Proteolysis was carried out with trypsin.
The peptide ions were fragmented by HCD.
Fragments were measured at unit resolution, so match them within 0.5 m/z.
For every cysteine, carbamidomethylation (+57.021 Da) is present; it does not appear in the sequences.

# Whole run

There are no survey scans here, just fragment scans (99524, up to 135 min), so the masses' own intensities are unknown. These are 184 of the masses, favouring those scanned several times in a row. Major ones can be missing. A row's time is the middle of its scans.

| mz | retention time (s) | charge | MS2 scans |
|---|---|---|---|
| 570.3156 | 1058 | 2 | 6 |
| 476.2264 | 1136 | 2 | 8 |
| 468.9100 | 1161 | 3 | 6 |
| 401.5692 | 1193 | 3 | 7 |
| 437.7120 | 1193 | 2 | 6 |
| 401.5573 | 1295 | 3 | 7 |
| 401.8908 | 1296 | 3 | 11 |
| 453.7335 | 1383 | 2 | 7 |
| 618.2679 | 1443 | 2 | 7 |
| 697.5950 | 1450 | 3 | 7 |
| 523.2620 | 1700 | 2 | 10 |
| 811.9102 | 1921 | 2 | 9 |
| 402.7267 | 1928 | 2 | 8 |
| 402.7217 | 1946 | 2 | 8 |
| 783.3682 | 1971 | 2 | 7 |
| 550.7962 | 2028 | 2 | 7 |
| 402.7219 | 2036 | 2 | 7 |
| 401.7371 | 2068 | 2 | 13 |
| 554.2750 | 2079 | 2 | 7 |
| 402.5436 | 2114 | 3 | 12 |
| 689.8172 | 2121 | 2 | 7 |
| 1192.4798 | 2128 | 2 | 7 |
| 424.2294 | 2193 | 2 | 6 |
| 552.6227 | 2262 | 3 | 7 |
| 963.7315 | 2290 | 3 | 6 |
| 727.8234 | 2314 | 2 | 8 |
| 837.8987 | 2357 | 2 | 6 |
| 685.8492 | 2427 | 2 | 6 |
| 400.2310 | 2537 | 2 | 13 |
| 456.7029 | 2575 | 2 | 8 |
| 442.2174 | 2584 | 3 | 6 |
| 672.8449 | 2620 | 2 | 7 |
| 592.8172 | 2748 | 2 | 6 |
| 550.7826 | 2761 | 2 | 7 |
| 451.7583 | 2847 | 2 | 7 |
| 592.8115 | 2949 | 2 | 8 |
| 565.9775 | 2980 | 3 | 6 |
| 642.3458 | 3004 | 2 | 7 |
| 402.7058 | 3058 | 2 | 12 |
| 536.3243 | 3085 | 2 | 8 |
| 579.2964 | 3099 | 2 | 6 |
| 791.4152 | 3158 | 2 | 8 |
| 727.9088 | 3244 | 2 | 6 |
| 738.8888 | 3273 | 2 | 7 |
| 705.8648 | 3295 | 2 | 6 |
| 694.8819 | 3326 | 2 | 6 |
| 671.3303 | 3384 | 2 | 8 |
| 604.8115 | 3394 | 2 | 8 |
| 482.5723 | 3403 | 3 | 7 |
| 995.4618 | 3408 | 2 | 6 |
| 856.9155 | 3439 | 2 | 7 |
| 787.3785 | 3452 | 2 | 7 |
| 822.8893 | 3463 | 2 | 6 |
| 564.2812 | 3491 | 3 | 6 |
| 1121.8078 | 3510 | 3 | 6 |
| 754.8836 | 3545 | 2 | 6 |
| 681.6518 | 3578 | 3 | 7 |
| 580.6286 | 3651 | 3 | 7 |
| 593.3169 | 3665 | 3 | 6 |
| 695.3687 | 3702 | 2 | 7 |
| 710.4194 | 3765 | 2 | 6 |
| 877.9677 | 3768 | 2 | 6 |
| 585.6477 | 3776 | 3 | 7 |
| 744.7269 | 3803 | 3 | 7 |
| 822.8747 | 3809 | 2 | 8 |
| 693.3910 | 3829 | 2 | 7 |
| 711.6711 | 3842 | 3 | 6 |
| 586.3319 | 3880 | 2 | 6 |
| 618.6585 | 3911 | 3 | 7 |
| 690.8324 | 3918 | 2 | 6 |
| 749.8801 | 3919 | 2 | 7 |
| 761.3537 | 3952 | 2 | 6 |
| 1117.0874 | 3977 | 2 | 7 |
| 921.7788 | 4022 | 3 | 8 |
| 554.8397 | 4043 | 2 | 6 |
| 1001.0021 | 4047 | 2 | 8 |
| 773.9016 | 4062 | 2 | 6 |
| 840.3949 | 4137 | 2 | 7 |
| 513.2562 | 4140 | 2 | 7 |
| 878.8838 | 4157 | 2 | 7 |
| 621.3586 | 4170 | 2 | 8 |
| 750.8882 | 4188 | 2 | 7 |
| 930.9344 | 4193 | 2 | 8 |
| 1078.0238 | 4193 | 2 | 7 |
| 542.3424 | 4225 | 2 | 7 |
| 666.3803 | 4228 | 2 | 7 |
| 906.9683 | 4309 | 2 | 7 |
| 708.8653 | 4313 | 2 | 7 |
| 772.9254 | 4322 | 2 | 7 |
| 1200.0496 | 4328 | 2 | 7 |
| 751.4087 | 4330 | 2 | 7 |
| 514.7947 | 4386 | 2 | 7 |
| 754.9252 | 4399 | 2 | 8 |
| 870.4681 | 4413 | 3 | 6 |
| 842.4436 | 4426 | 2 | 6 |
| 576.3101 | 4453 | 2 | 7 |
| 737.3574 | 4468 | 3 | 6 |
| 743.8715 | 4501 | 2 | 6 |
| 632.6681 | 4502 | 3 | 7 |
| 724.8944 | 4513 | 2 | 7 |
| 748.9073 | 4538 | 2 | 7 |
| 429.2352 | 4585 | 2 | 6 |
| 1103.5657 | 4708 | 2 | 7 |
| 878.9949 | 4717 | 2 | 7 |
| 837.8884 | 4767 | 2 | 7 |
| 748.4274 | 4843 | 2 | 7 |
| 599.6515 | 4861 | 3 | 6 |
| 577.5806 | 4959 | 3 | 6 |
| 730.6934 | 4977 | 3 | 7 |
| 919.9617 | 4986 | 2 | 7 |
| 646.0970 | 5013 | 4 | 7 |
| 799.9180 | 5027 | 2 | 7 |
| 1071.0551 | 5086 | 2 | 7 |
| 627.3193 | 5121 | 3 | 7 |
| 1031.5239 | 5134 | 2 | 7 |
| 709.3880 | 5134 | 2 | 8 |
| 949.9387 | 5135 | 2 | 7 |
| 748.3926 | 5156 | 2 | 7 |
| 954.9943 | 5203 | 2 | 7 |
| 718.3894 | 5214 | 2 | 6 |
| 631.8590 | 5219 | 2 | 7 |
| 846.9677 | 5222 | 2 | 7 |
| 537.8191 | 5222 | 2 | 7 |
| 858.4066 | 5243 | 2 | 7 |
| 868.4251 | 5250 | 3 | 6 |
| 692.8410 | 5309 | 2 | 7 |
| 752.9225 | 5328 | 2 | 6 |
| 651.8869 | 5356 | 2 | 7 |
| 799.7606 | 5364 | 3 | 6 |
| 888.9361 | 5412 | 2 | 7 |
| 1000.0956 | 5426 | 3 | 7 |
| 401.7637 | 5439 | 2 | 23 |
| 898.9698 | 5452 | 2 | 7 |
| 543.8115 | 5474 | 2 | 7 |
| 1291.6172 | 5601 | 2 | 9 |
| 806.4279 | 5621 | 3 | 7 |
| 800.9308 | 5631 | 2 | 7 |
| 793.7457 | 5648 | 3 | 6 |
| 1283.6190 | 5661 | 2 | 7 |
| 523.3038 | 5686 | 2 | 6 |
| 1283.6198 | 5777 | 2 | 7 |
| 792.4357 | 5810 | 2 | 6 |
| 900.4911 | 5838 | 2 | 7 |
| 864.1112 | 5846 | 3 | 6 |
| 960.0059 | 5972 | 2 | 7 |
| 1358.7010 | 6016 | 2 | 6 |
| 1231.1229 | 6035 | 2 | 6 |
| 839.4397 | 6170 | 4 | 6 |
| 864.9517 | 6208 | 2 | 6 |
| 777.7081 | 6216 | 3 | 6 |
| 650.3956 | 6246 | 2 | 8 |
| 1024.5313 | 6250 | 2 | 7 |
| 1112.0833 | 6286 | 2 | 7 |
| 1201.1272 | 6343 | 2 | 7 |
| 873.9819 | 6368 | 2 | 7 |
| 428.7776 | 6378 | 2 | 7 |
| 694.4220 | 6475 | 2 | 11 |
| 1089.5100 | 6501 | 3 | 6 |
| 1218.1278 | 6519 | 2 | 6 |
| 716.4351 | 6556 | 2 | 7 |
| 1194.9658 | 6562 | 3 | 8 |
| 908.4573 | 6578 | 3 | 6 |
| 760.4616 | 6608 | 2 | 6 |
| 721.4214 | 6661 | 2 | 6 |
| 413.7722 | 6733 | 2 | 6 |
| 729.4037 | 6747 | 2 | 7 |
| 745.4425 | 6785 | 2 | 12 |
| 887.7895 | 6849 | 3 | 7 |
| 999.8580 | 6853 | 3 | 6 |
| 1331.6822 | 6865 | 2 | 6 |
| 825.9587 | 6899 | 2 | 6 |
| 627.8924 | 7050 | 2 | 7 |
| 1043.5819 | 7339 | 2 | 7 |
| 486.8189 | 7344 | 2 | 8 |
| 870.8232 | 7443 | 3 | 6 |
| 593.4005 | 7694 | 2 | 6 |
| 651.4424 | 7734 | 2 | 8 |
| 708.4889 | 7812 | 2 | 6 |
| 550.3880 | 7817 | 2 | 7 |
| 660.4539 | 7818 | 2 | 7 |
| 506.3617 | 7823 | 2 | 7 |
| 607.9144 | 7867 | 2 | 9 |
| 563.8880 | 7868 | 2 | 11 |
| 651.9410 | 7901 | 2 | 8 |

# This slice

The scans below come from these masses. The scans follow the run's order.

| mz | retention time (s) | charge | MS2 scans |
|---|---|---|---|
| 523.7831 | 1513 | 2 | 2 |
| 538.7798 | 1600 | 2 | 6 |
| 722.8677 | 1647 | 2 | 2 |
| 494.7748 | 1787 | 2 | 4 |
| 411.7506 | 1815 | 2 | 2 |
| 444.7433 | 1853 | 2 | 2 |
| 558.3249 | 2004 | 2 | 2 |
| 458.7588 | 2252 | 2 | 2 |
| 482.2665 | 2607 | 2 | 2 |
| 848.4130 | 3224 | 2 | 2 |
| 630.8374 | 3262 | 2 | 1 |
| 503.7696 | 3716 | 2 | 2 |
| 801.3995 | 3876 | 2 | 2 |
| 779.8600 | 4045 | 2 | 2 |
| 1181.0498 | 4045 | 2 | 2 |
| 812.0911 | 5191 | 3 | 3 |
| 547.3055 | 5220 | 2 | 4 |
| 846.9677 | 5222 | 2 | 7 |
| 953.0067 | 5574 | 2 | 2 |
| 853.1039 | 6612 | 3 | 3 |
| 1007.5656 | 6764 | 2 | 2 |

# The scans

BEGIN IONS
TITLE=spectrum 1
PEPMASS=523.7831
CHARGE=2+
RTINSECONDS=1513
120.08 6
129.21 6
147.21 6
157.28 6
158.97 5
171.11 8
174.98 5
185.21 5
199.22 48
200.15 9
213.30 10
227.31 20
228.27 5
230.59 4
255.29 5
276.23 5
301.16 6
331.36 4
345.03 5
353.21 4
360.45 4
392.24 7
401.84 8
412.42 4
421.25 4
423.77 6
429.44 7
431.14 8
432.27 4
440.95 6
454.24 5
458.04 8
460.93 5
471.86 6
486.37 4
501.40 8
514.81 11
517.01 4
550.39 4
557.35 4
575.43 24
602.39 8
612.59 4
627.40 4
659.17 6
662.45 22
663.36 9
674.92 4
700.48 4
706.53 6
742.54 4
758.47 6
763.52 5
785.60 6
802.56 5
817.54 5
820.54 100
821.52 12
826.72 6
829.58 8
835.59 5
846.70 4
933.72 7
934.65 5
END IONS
Assignment: LLGTSGSAGQR
Reliability: confident
Marked peaks: 157.28 [y1-H2O] | 199.22 [a2] | 227.31 [b2] | 360.45 [y3] | 514.81 [precursor-H2O++] | 557.35 [y6-H2O] | 575.43 [y6] | 662.45 [y7] | 663.36 [y7 13C] | 763.52 [y8] | 802.56 [y9-H2O] | 820.54 [y9] | 821.52 [y9 13C]

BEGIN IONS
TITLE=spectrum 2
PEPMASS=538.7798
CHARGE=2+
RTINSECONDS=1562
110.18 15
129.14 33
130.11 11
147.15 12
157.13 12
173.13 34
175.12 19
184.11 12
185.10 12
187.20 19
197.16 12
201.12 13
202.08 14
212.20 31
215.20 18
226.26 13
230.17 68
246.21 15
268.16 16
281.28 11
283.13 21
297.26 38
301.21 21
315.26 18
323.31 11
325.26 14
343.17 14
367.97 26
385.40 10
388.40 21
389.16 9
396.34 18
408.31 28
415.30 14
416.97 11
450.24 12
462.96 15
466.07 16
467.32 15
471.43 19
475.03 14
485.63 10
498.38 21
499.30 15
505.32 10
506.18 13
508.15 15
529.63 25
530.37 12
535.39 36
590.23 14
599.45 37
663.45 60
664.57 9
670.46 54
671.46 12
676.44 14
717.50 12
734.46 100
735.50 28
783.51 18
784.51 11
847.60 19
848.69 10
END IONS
Assignment: AGTLAQM[Oxidation]AAAR
Reliability: confident
Marked peaks: 129.14 [b2] | 175.12 [y1] | 212.20 [b3-H2O] | 230.17 [b3] | 246.21 [y2] | 315.26 [a4] | 325.26 [b4-H2O] | 343.17 [b4] | 367.97 [y7++] | 388.40 [y4] | 396.34 [b5-H2O] | 475.03 [y9++] | 535.39 [y5] | 663.45 [y6] | 664.57 [y6 13C] | 734.46 [y7] | 735.50 [y7 13C] | 847.60 [y8] | 848.69 [y8 13C]

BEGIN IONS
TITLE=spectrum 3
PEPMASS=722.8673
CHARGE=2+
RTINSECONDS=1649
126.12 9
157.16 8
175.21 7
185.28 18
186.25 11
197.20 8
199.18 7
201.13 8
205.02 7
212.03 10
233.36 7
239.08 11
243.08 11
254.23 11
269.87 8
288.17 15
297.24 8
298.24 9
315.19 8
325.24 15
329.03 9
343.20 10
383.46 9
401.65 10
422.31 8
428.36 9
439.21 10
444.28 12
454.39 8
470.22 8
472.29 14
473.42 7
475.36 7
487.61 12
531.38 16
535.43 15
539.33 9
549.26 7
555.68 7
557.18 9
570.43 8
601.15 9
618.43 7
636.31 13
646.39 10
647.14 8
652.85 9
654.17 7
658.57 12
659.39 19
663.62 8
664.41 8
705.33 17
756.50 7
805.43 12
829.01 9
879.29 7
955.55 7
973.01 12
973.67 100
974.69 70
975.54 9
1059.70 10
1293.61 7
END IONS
Assignment: LASAEPAAAQSTEAK
Reliability: confident
Marked peaks: 157.16 [a2] | 185.28 [b2] | 201.13 [y2-NH3] | 254.23 [b3-H2O] | 315.19 [a4] | 325.24 [b4-H2O] | 343.20 [b4] | 444.28 [a5] | 454.39 [b5-H2O] | 472.29 [b5] | 487.61 [y10++] | 535.43 [y5] | 646.39 [y6-NH3] | 805.43 [y8] | 955.55 [y10-H2O] | 973.67 [y10] | 974.69 [y10 13C]

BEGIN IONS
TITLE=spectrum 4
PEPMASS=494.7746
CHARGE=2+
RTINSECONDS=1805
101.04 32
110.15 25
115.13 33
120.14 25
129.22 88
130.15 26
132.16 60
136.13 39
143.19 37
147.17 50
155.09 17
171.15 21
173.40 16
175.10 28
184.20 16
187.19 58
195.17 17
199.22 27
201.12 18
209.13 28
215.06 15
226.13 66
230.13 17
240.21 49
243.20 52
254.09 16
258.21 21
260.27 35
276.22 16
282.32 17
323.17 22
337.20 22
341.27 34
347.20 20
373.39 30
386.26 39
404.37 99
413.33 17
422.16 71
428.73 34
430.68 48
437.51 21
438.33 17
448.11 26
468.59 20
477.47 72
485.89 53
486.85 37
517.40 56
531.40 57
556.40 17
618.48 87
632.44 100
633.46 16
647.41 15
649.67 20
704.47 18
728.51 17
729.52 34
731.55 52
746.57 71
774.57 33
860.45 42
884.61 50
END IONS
Assignment: NQQTLGSLK
Reliability: confident
Marked peaks: 129.22 [y1-H2O] | 147.17 [y1] | 226.13 [b2-NH3] | 243.20 [b2] | 260.27 [y2] | 347.20 [y3] | 404.37 [y4] | 485.89 [precursor-H2O++] | 517.40 [y5] | 618.48 [y6] | 728.51 [y7-H2O] | 729.52 [b7] | 746.57 [y7]

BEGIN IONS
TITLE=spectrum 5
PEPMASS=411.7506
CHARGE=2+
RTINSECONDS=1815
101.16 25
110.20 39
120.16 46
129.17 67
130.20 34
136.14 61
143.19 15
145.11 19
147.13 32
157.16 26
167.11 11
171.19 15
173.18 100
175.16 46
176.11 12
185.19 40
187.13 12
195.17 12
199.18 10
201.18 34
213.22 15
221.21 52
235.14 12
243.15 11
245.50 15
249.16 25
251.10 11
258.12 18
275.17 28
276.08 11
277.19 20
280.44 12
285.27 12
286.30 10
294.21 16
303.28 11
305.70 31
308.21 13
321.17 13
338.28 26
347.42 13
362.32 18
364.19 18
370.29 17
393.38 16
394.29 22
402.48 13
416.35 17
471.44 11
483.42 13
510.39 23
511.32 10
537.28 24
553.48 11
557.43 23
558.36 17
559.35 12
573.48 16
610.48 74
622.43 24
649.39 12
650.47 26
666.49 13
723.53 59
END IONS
Assignment: VGILQHR
Reliability: leaning
Marked peaks: 110.20 [imm H] | 129.17 [a2] | 157.16 [b2] | 175.16 [y1] | 294.21 [y2-H2O] | 553.48 [y4] | 666.49 [y5] | 723.53 [y6]

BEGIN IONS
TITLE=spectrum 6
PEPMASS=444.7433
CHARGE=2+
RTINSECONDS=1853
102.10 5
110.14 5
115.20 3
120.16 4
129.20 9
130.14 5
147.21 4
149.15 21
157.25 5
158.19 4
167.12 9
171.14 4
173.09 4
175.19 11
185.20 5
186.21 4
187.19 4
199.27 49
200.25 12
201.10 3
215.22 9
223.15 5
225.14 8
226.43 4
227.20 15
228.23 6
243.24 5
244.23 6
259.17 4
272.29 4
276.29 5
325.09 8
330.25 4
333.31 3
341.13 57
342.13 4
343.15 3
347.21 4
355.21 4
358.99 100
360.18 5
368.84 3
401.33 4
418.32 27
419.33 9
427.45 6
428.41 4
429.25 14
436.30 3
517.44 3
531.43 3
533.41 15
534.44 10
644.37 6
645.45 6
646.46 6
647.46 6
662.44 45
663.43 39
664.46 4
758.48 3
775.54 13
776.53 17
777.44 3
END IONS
Assignment: LLEDAATR
Reliability: confident
Marked peaks: 157.25 [y1-H2O] | 175.19 [y1] | 199.27 [a2] | 227.20 [b2] | 276.29 [y2] | 330.25 [y3-NH3] | 347.21 [y3] | 401.33 [y4-NH3] | 418.32 [y4] | 419.33 [y4 13C] | 533.41 [y5] | 644.37 [y6-H2O] | 645.45 [y6-NH3] | 662.44 [y6] | 758.48 [y7-NH3] | 775.54 [y7]

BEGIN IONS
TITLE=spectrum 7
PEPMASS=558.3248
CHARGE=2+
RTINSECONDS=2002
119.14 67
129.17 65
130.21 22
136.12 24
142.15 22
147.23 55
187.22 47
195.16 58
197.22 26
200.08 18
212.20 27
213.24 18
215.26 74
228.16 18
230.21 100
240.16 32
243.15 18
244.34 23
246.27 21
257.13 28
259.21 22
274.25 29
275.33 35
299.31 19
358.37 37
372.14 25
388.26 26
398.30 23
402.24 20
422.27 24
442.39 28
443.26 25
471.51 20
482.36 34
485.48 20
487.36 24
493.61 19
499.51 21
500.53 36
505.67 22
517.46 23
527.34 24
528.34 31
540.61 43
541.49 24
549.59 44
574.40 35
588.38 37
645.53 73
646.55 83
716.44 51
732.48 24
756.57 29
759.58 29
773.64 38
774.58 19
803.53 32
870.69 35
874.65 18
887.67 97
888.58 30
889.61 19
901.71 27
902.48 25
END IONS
Assignment: LTQQASLQVK
Reliability: confident
Marked peaks: 129.17 [y1-H2O] | 147.23 [y1] | 187.22 [a2] | 197.22 [b2-H2O] | 215.26 [b2] | 246.27 [y2] | 471.51 [b4] | 487.36 [y4] | 549.59 [precursor-H2O++] | 574.40 [y5] | 645.53 [y6] | 756.57 [y7-NH3] | 773.64 [y7] | 774.58 [y7 13C] | 870.69 [b8] | 901.71 [y8]

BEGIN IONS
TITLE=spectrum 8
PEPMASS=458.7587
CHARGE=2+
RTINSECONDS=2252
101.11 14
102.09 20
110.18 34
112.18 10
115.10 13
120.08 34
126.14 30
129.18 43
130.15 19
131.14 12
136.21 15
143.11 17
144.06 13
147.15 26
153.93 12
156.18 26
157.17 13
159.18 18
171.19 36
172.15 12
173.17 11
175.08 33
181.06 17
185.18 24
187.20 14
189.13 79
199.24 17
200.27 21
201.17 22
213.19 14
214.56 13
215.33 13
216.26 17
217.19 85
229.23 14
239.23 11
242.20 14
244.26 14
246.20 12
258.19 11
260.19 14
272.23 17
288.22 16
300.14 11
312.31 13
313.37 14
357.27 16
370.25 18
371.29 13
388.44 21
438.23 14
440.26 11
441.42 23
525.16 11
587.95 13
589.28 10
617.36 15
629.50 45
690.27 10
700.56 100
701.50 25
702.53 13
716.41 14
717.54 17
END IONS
Assignment: SEAGLAQLK
Reliability: confident
Marked peaks: 129.18 [y1-H2O] | 147.15 [y1] | 189.13 [a2] | 199.24 [b2-H2O] | 217.19 [b2] | 260.19 [a3 or y2] | 288.22 [b3] | 388.44 [y3] | 440.26 [b5-H2O] | 629.50 [y6] | 700.56 [y7] | 701.50 [y7 13C]

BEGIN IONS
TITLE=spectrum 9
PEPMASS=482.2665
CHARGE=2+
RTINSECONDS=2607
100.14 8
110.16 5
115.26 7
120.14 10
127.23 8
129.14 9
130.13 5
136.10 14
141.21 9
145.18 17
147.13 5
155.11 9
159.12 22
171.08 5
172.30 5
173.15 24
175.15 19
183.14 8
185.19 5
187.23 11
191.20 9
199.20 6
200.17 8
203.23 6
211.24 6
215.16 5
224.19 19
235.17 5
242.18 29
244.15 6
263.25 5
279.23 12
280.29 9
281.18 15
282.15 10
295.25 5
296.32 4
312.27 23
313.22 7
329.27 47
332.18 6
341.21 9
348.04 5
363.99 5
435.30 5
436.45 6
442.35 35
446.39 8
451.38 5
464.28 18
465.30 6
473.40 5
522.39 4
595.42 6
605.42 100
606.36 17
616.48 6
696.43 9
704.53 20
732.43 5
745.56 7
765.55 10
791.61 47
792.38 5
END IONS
Assignment: ATSVYLPGR
Reliability: confident
Marked peaks: 136.10 [imm Y] | 145.18 [a2] | 155.11 [b2-H2O] | 173.15 [b2] | 175.15 [y1] | 215.16 [y2-NH3] | 242.18 [b3-H2O] | 312.27 [y3-NH3] | 329.27 [y3] | 341.21 [b4-H2O] | 442.35 [y4] | 473.40 [precursor-H2O++] | 522.39 [b5] | 605.42 [y5] | 606.36 [y5 13C] | 704.53 [y6] | 732.43 [b7] | 791.61 [y7]

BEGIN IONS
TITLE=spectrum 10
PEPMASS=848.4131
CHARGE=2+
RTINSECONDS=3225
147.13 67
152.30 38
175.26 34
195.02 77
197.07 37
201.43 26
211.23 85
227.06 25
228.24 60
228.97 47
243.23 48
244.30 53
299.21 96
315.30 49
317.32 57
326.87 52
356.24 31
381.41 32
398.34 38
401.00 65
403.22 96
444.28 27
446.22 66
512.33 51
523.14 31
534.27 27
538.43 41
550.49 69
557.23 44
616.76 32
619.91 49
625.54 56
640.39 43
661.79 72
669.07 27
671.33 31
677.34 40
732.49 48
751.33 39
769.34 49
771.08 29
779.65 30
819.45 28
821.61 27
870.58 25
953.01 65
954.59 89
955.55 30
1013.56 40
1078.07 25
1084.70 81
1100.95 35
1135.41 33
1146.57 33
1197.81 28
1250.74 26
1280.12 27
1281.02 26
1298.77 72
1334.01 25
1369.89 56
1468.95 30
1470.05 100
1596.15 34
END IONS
Assignment: VQAVDTQYSEETGLR
Reliability: fairly confident
Marked peaks: 175.26 [y1] | 211.23 [b2-NH3] | 228.24 [b2] | 299.21 [b3] | 398.34 [b4] | 446.22 [y4] | 954.59 [y8] | 955.55 [y8 13C] | 1250.74 [b11] | 1298.77 [y11] | 1468.95 [y13]

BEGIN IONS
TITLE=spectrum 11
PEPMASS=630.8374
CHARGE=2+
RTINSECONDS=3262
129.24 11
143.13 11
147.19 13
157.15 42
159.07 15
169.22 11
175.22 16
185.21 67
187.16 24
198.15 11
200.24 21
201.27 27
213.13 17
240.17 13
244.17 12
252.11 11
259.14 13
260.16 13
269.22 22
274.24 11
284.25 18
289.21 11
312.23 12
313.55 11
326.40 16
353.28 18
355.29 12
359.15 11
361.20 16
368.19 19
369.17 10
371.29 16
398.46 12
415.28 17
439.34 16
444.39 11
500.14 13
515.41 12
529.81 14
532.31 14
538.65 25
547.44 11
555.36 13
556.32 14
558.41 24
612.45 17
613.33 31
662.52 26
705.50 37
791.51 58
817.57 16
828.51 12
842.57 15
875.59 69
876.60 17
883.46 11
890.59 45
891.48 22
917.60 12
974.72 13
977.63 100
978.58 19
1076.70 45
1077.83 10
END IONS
Assignment: LAVSVEDSEAIK
Reliability: confident
Marked peaks: 129.24 [y1-H2O] | 147.19 [y1] | 157.15 [a2] | 185.21 [b2] | 284.25 [b3] | 353.28 [b4-H2O] | 371.29 [b4] | 547.44 [y5] | 662.52 [y6] | 791.51 [y7] | 890.59 [y8] | 891.48 [y8 13C] | 977.63 [y9] | 978.58 [y9 13C] | 1076.70 [y10] | 1077.83 [y10 13C]

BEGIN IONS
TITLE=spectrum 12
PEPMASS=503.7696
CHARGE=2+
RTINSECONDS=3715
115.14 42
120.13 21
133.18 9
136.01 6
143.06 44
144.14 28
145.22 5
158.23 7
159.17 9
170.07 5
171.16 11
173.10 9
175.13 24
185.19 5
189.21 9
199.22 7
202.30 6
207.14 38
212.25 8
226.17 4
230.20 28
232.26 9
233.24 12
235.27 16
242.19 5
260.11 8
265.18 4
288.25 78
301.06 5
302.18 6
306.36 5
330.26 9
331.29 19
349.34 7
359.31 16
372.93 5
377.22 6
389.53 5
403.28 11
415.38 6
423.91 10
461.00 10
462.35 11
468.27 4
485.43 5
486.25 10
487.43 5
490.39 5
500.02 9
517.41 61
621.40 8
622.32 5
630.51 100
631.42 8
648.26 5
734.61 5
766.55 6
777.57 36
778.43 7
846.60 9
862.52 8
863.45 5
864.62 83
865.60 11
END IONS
Assignment: AASFINDLR
Reliability: confident
Marked peaks: 115.14 [a2] | 120.13 [imm F] | 143.06 [b2] | 158.23 [y1-NH3] | 175.13 [y1] | 202.30 [a3] | 212.25 [b3-H2O] | 230.20 [b3] | 288.25 [y2] | 349.34 [a4] | 359.31 [b4-H2O] | 377.22 [b4] | 389.53 [y6++] | 403.28 [y3] | 462.35 [a5] | 490.39 [b5] | 517.41 [y4] | 630.51 [y5] | 631.42 [y5 13C] | 777.57 [y6] | 778.43 [y6 13C] | 846.60 [y7-H2O] | 864.62 [y7] | 865.60 [y7 13C]

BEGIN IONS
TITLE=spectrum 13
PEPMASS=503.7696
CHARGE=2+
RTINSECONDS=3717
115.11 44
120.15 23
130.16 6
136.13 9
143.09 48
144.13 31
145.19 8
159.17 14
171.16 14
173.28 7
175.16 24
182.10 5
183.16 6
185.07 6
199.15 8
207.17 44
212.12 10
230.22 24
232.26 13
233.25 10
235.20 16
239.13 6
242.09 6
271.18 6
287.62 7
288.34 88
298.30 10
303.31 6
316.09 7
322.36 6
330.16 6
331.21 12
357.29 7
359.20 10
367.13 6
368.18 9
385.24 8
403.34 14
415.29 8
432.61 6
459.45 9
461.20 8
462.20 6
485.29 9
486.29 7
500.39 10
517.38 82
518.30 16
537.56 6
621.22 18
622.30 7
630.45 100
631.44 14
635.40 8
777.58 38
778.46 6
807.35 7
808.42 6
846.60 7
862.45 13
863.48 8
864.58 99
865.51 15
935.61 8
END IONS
Same precursor as scan 12 and at about the same time. Recurring here: scan 12's b3, y1, y2, y3, y4, y5, y6 and y7.
Assignment: AASFINDLR
Reliability: confident
Marked peaks: 115.11 [a2] | 120.15 [imm F] | 143.09 [b2] | 175.16 [y1] | 212.12 [b3-H2O] | 230.22 [b3] | 271.18 [y2-NH3] | 288.34 [y2] | 359.20 [b4-H2O] | 385.24 [y3-H2O] | 403.34 [y3] | 459.45 [y8-H2O++] | 500.39 [y4-NH3] | 517.38 [y4] | 518.30 [y4 13C] | 630.45 [y5] | 631.44 [y5 13C] | 777.58 [y6] | 778.46 [y6 13C] | 846.60 [y7-H2O] | 864.58 [y7] | 865.51 [y7 13C] | 935.61 [y8]

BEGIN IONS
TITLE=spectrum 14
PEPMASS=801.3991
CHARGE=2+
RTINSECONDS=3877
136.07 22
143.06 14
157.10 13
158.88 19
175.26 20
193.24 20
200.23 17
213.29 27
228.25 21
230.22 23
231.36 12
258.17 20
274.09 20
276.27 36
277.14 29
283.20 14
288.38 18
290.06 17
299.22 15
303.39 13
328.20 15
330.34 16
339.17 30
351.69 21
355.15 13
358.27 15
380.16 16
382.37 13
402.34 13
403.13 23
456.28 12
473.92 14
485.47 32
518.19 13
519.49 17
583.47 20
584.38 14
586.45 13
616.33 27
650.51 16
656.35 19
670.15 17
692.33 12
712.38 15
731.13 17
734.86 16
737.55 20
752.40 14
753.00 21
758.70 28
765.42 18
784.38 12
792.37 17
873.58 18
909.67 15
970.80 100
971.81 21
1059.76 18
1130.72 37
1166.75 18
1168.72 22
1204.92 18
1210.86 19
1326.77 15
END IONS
Assignment: QFVQEPLNQDDLR
Reliability: confident
Marked peaks: 175.26 [y1] | 258.17 [b2-H2O] | 276.27 [b2] | 288.38 [y2] | 358.27 [b3-NH3] | 403.13 [y3] | 485.47 [b4-H2O] | 518.19 [y4] | 712.38 [b6-NH3] | 737.55 [y12++] | 792.37 [precursor-H2O++] | 873.58 [y7] | 970.80 [y8] | 971.81 [y8 13C] | 1326.77 [y11]

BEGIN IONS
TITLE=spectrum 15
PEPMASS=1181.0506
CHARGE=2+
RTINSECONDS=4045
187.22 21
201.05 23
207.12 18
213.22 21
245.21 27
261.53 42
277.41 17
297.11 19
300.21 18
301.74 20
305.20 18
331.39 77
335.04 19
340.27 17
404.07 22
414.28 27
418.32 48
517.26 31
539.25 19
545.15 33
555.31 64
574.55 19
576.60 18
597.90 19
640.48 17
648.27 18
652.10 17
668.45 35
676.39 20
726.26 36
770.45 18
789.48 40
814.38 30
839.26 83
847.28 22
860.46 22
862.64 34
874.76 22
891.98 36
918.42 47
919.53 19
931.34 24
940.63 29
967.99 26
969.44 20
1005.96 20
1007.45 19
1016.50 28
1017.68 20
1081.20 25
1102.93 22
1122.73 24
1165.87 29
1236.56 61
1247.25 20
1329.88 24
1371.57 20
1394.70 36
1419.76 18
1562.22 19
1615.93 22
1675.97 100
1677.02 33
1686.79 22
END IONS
Assignment: EALEGGEPGQGTAFVENTGADGVR
Reliability: confident
Marked peaks: 201.05 [b2] | 331.39 [y3] | 517.26 [y5] | 539.25 [b6-H2O] | 574.55 [y6] | 668.45 [b7-H2O] | 789.48 [y8] | 918.42 [y9] | 919.53 [y9 13C] | 1007.45 [b11-H2O] | 1081.20 [y22++] | 1675.97 [y17] | 1677.02 [y17 13C] | 1686.79 [b17]

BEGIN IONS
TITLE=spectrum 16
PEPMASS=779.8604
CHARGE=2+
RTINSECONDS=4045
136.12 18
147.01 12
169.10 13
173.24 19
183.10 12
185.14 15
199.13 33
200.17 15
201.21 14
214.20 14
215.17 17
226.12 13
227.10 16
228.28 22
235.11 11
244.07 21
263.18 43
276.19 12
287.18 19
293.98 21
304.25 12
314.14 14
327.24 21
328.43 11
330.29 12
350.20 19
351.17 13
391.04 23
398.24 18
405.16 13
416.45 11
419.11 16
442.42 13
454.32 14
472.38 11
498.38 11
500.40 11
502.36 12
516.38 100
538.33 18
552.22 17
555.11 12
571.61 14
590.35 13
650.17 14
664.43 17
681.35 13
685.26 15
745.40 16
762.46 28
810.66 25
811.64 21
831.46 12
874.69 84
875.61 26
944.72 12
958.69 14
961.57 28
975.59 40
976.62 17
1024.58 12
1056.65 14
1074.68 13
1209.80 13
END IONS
Assignment: M[Oxidation]DSSFTPIEQM[Oxidation]LK
Reliability: confident
Marked peaks: 235.11 [a2] | 263.18 [b2] | 350.20 [b3] | 419.11 [b4-H2O] | 664.43 [y5] | 685.26 [b6] | 874.69 [y7] | 875.61 [y7 13C] | 975.59 [y8] | 976.62 [y8 13C] | 1024.58 [b9] | 1209.80 [y10]

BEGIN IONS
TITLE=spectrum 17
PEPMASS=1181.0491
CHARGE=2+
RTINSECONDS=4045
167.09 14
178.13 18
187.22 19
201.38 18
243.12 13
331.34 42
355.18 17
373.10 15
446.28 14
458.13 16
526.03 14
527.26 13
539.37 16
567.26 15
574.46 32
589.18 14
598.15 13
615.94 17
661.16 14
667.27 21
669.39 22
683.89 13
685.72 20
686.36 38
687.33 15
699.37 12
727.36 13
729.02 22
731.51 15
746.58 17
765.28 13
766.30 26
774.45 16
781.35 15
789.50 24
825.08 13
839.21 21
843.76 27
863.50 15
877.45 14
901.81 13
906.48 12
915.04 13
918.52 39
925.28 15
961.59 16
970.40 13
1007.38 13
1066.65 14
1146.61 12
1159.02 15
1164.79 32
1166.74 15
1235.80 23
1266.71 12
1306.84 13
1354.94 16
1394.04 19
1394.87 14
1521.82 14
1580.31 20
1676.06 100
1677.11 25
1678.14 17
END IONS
Same precursor as scan 15 and at about the same time. Recurring here: that scan's b2, y3, y6, y8, y9 and y17.
Assignment: EALEGGEPGQGTAFVENTGADGVR
Reliability: fairly confident
Marked peaks: 201.38 [b2] | 331.34 [y3] | 446.28 [y4] | 539.37 [b6-H2O] | 574.46 [y6] | 686.36 [b7] | 687.33 [b7 13C] | 789.50 [y8] | 918.52 [y9] | 1164.79 [y11] | 1235.80 [y12] | 1394.04 [y14] | 1394.87 [y14 13C] | 1521.82 [y15] | 1676.06 [y17] | 1677.11 [y17 13C]

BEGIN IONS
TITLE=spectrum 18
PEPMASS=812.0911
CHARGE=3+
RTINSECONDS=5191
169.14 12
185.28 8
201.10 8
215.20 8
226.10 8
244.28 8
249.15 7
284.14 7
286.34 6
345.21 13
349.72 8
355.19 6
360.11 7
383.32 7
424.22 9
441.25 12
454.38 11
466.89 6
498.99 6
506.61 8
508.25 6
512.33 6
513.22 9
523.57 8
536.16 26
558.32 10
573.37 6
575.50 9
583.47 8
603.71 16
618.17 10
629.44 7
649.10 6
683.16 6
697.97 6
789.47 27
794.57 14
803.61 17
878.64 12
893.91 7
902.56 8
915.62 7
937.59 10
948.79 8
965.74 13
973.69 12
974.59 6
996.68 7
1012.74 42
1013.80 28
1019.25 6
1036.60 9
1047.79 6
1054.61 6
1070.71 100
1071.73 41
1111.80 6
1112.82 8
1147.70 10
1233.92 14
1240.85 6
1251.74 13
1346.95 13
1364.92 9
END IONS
Assignment: VALVDHNESAQSLPALGELDVTR
Reliability: confident
Marked peaks: 284.14 [b3] | 383.32 [b4] | 536.16 [y10++] | 603.71 [y5] | 683.16 [b13++] | 789.47 [y7] | 878.64 [b8] | 902.56 [y8] | 937.59 [a9] | 965.74 [b9] | 973.69 [y9] | 974.59 [y9 13C] | 1036.60 [b10] | 1070.71 [y10] | 1071.73 [y10 13C] | 1251.74 [b12] | 1364.92 [b13]

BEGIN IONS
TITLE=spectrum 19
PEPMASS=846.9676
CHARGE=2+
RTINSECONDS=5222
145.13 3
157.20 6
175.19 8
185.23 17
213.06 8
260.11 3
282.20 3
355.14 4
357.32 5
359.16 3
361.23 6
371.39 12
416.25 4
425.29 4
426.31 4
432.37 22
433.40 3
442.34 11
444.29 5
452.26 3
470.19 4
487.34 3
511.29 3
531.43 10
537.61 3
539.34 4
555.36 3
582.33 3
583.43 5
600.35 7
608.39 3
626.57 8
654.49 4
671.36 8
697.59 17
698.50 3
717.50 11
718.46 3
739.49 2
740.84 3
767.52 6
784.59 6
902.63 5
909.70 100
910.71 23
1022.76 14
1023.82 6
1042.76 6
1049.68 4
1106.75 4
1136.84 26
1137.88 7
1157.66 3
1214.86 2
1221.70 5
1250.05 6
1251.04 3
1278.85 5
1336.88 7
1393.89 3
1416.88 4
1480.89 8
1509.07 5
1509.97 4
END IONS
Assignment: unidentified

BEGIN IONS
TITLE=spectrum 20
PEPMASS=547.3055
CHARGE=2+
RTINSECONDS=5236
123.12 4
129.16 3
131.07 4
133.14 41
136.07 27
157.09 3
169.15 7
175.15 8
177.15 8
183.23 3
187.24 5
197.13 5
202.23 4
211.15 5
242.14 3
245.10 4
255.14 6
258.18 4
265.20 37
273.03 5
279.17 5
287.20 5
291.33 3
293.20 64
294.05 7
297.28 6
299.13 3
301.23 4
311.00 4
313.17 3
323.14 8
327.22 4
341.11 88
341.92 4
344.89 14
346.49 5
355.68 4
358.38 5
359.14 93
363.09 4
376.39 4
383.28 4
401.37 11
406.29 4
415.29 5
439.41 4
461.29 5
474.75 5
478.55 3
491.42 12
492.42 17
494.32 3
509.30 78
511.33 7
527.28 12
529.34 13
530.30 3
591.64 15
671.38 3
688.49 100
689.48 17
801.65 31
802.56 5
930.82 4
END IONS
Assignment: YELPVGFIR
Reliability: confident
Marked peaks: 175.15 [y1] | 265.20 [a2] | 293.20 [b2] | 344.89 [y6++] | 401.37 [y7++] | 406.29 [b3] | 492.42 [y4] | 591.64 [y5] | 688.49 [y6] | 689.48 [y6 13C] | 801.65 [y7] | 802.56 [y7 13C]

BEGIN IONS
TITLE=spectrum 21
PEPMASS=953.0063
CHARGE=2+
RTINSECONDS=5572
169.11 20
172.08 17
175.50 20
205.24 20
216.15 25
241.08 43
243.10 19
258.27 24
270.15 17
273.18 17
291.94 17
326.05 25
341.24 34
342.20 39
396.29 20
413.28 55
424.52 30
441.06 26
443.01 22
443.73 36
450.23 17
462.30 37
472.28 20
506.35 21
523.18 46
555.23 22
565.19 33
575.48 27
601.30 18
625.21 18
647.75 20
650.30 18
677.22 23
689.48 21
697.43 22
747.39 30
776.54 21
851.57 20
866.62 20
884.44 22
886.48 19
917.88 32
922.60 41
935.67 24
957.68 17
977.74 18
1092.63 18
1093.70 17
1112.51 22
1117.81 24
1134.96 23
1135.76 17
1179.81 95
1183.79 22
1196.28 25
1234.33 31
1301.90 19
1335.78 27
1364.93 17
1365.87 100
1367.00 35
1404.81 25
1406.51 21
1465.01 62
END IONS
Assignment: VAGNVVGESGLGTLEYAIR
Reliability: fairly confident
Marked peaks: 341.24 [y3-H2O] | 342.20 [b4] | 413.28 [a5] | 424.52 [b5-NH3] | 922.60 [y8] | 1092.63 [y10] | 1179.81 [y11] | 1365.87 [y13] | 1367.00 [y13 13C] | 1465.01 [y14]

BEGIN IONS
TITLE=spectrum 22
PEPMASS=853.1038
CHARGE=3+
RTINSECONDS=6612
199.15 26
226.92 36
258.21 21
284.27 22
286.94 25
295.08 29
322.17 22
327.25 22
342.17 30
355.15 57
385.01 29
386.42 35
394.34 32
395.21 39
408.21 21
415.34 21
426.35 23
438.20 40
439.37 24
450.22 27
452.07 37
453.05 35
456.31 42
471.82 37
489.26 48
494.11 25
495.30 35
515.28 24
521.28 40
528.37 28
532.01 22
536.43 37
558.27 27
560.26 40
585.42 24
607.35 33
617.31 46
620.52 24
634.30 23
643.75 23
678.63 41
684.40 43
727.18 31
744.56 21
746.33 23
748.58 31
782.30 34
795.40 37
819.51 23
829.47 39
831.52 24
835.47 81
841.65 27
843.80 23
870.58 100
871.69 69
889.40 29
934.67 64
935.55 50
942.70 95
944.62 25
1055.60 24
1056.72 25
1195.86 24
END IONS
Assignment: LPEFDAVVALPGAETLGEQVAQM[Oxidation]R
Reliability: fairly confident
Marked peaks: 322.17 [y2] | 450.22 [y3] | 521.28 [y4] | 620.52 [y5] | 744.56 [a7] | 748.58 [y6] | 934.67 [y8] | 942.70 [b9] | 1055.60 [b10]

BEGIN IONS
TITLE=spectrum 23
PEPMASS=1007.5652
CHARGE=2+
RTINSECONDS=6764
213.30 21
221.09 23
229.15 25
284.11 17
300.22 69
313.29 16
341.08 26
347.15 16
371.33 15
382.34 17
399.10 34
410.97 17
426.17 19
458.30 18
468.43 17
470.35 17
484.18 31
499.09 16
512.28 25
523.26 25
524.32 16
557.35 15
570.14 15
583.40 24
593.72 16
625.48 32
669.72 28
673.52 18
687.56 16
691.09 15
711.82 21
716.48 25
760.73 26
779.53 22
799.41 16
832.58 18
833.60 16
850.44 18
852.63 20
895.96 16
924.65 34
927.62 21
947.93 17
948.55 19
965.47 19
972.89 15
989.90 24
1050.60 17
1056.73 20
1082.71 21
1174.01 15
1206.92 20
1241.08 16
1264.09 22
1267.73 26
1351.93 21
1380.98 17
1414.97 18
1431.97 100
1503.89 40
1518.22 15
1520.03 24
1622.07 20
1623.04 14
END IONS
Assignment: DLAVIAPQGVSYGDIVGVLK
Reliability: fairly confident
Marked peaks: 229.15 [b2] | 300.22 [b3] | 371.33 [a4] | 399.10 [b4] | 512.28 [b5] | 583.40 [b6] | 716.48 [y14++] | 1050.60 [y10] | 1431.97 [y14]

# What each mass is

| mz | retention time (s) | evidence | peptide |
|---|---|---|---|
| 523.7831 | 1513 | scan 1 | LLGTSGSAGQR |
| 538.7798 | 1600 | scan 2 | AGTLAQM[Oxidation]AAAR |
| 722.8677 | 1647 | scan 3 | LASAEPAAAQSTEAK |
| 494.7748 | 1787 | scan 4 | NQQTLGSLK |
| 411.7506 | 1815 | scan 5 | VGILQHR (uncertain) |
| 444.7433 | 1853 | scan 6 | LLEDAATR |
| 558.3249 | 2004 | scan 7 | LTQQASLQVK |
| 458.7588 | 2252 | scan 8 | SEAGLAQLK |
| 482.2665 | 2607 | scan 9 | ATSVYLPGR |
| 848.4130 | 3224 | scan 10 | VQAVDTQYSEETGLR |
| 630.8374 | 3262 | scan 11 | LAVSVEDSEAIK |
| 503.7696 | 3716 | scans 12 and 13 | AASFINDLR |
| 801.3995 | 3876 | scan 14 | QFVQEPLNQDDLR |
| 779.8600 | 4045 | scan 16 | M[Oxidation]DSSFTPIEQM[Oxidation]LK |
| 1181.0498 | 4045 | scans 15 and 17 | EALEGGEPGQGTAFVENTGADGVR |
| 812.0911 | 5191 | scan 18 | VALVDHNESAQSLPALGELDVTR |
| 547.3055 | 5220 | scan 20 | YELPVGFIR |
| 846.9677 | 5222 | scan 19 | unknown |
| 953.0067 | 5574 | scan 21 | VAGNVVGESGLGTLEYAIR |
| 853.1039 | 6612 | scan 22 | LPEFDAVVALPGAETLGEQVAQM[Oxidation]R |
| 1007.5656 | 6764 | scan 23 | DLAVIAPQGVSYGDIVGVLK |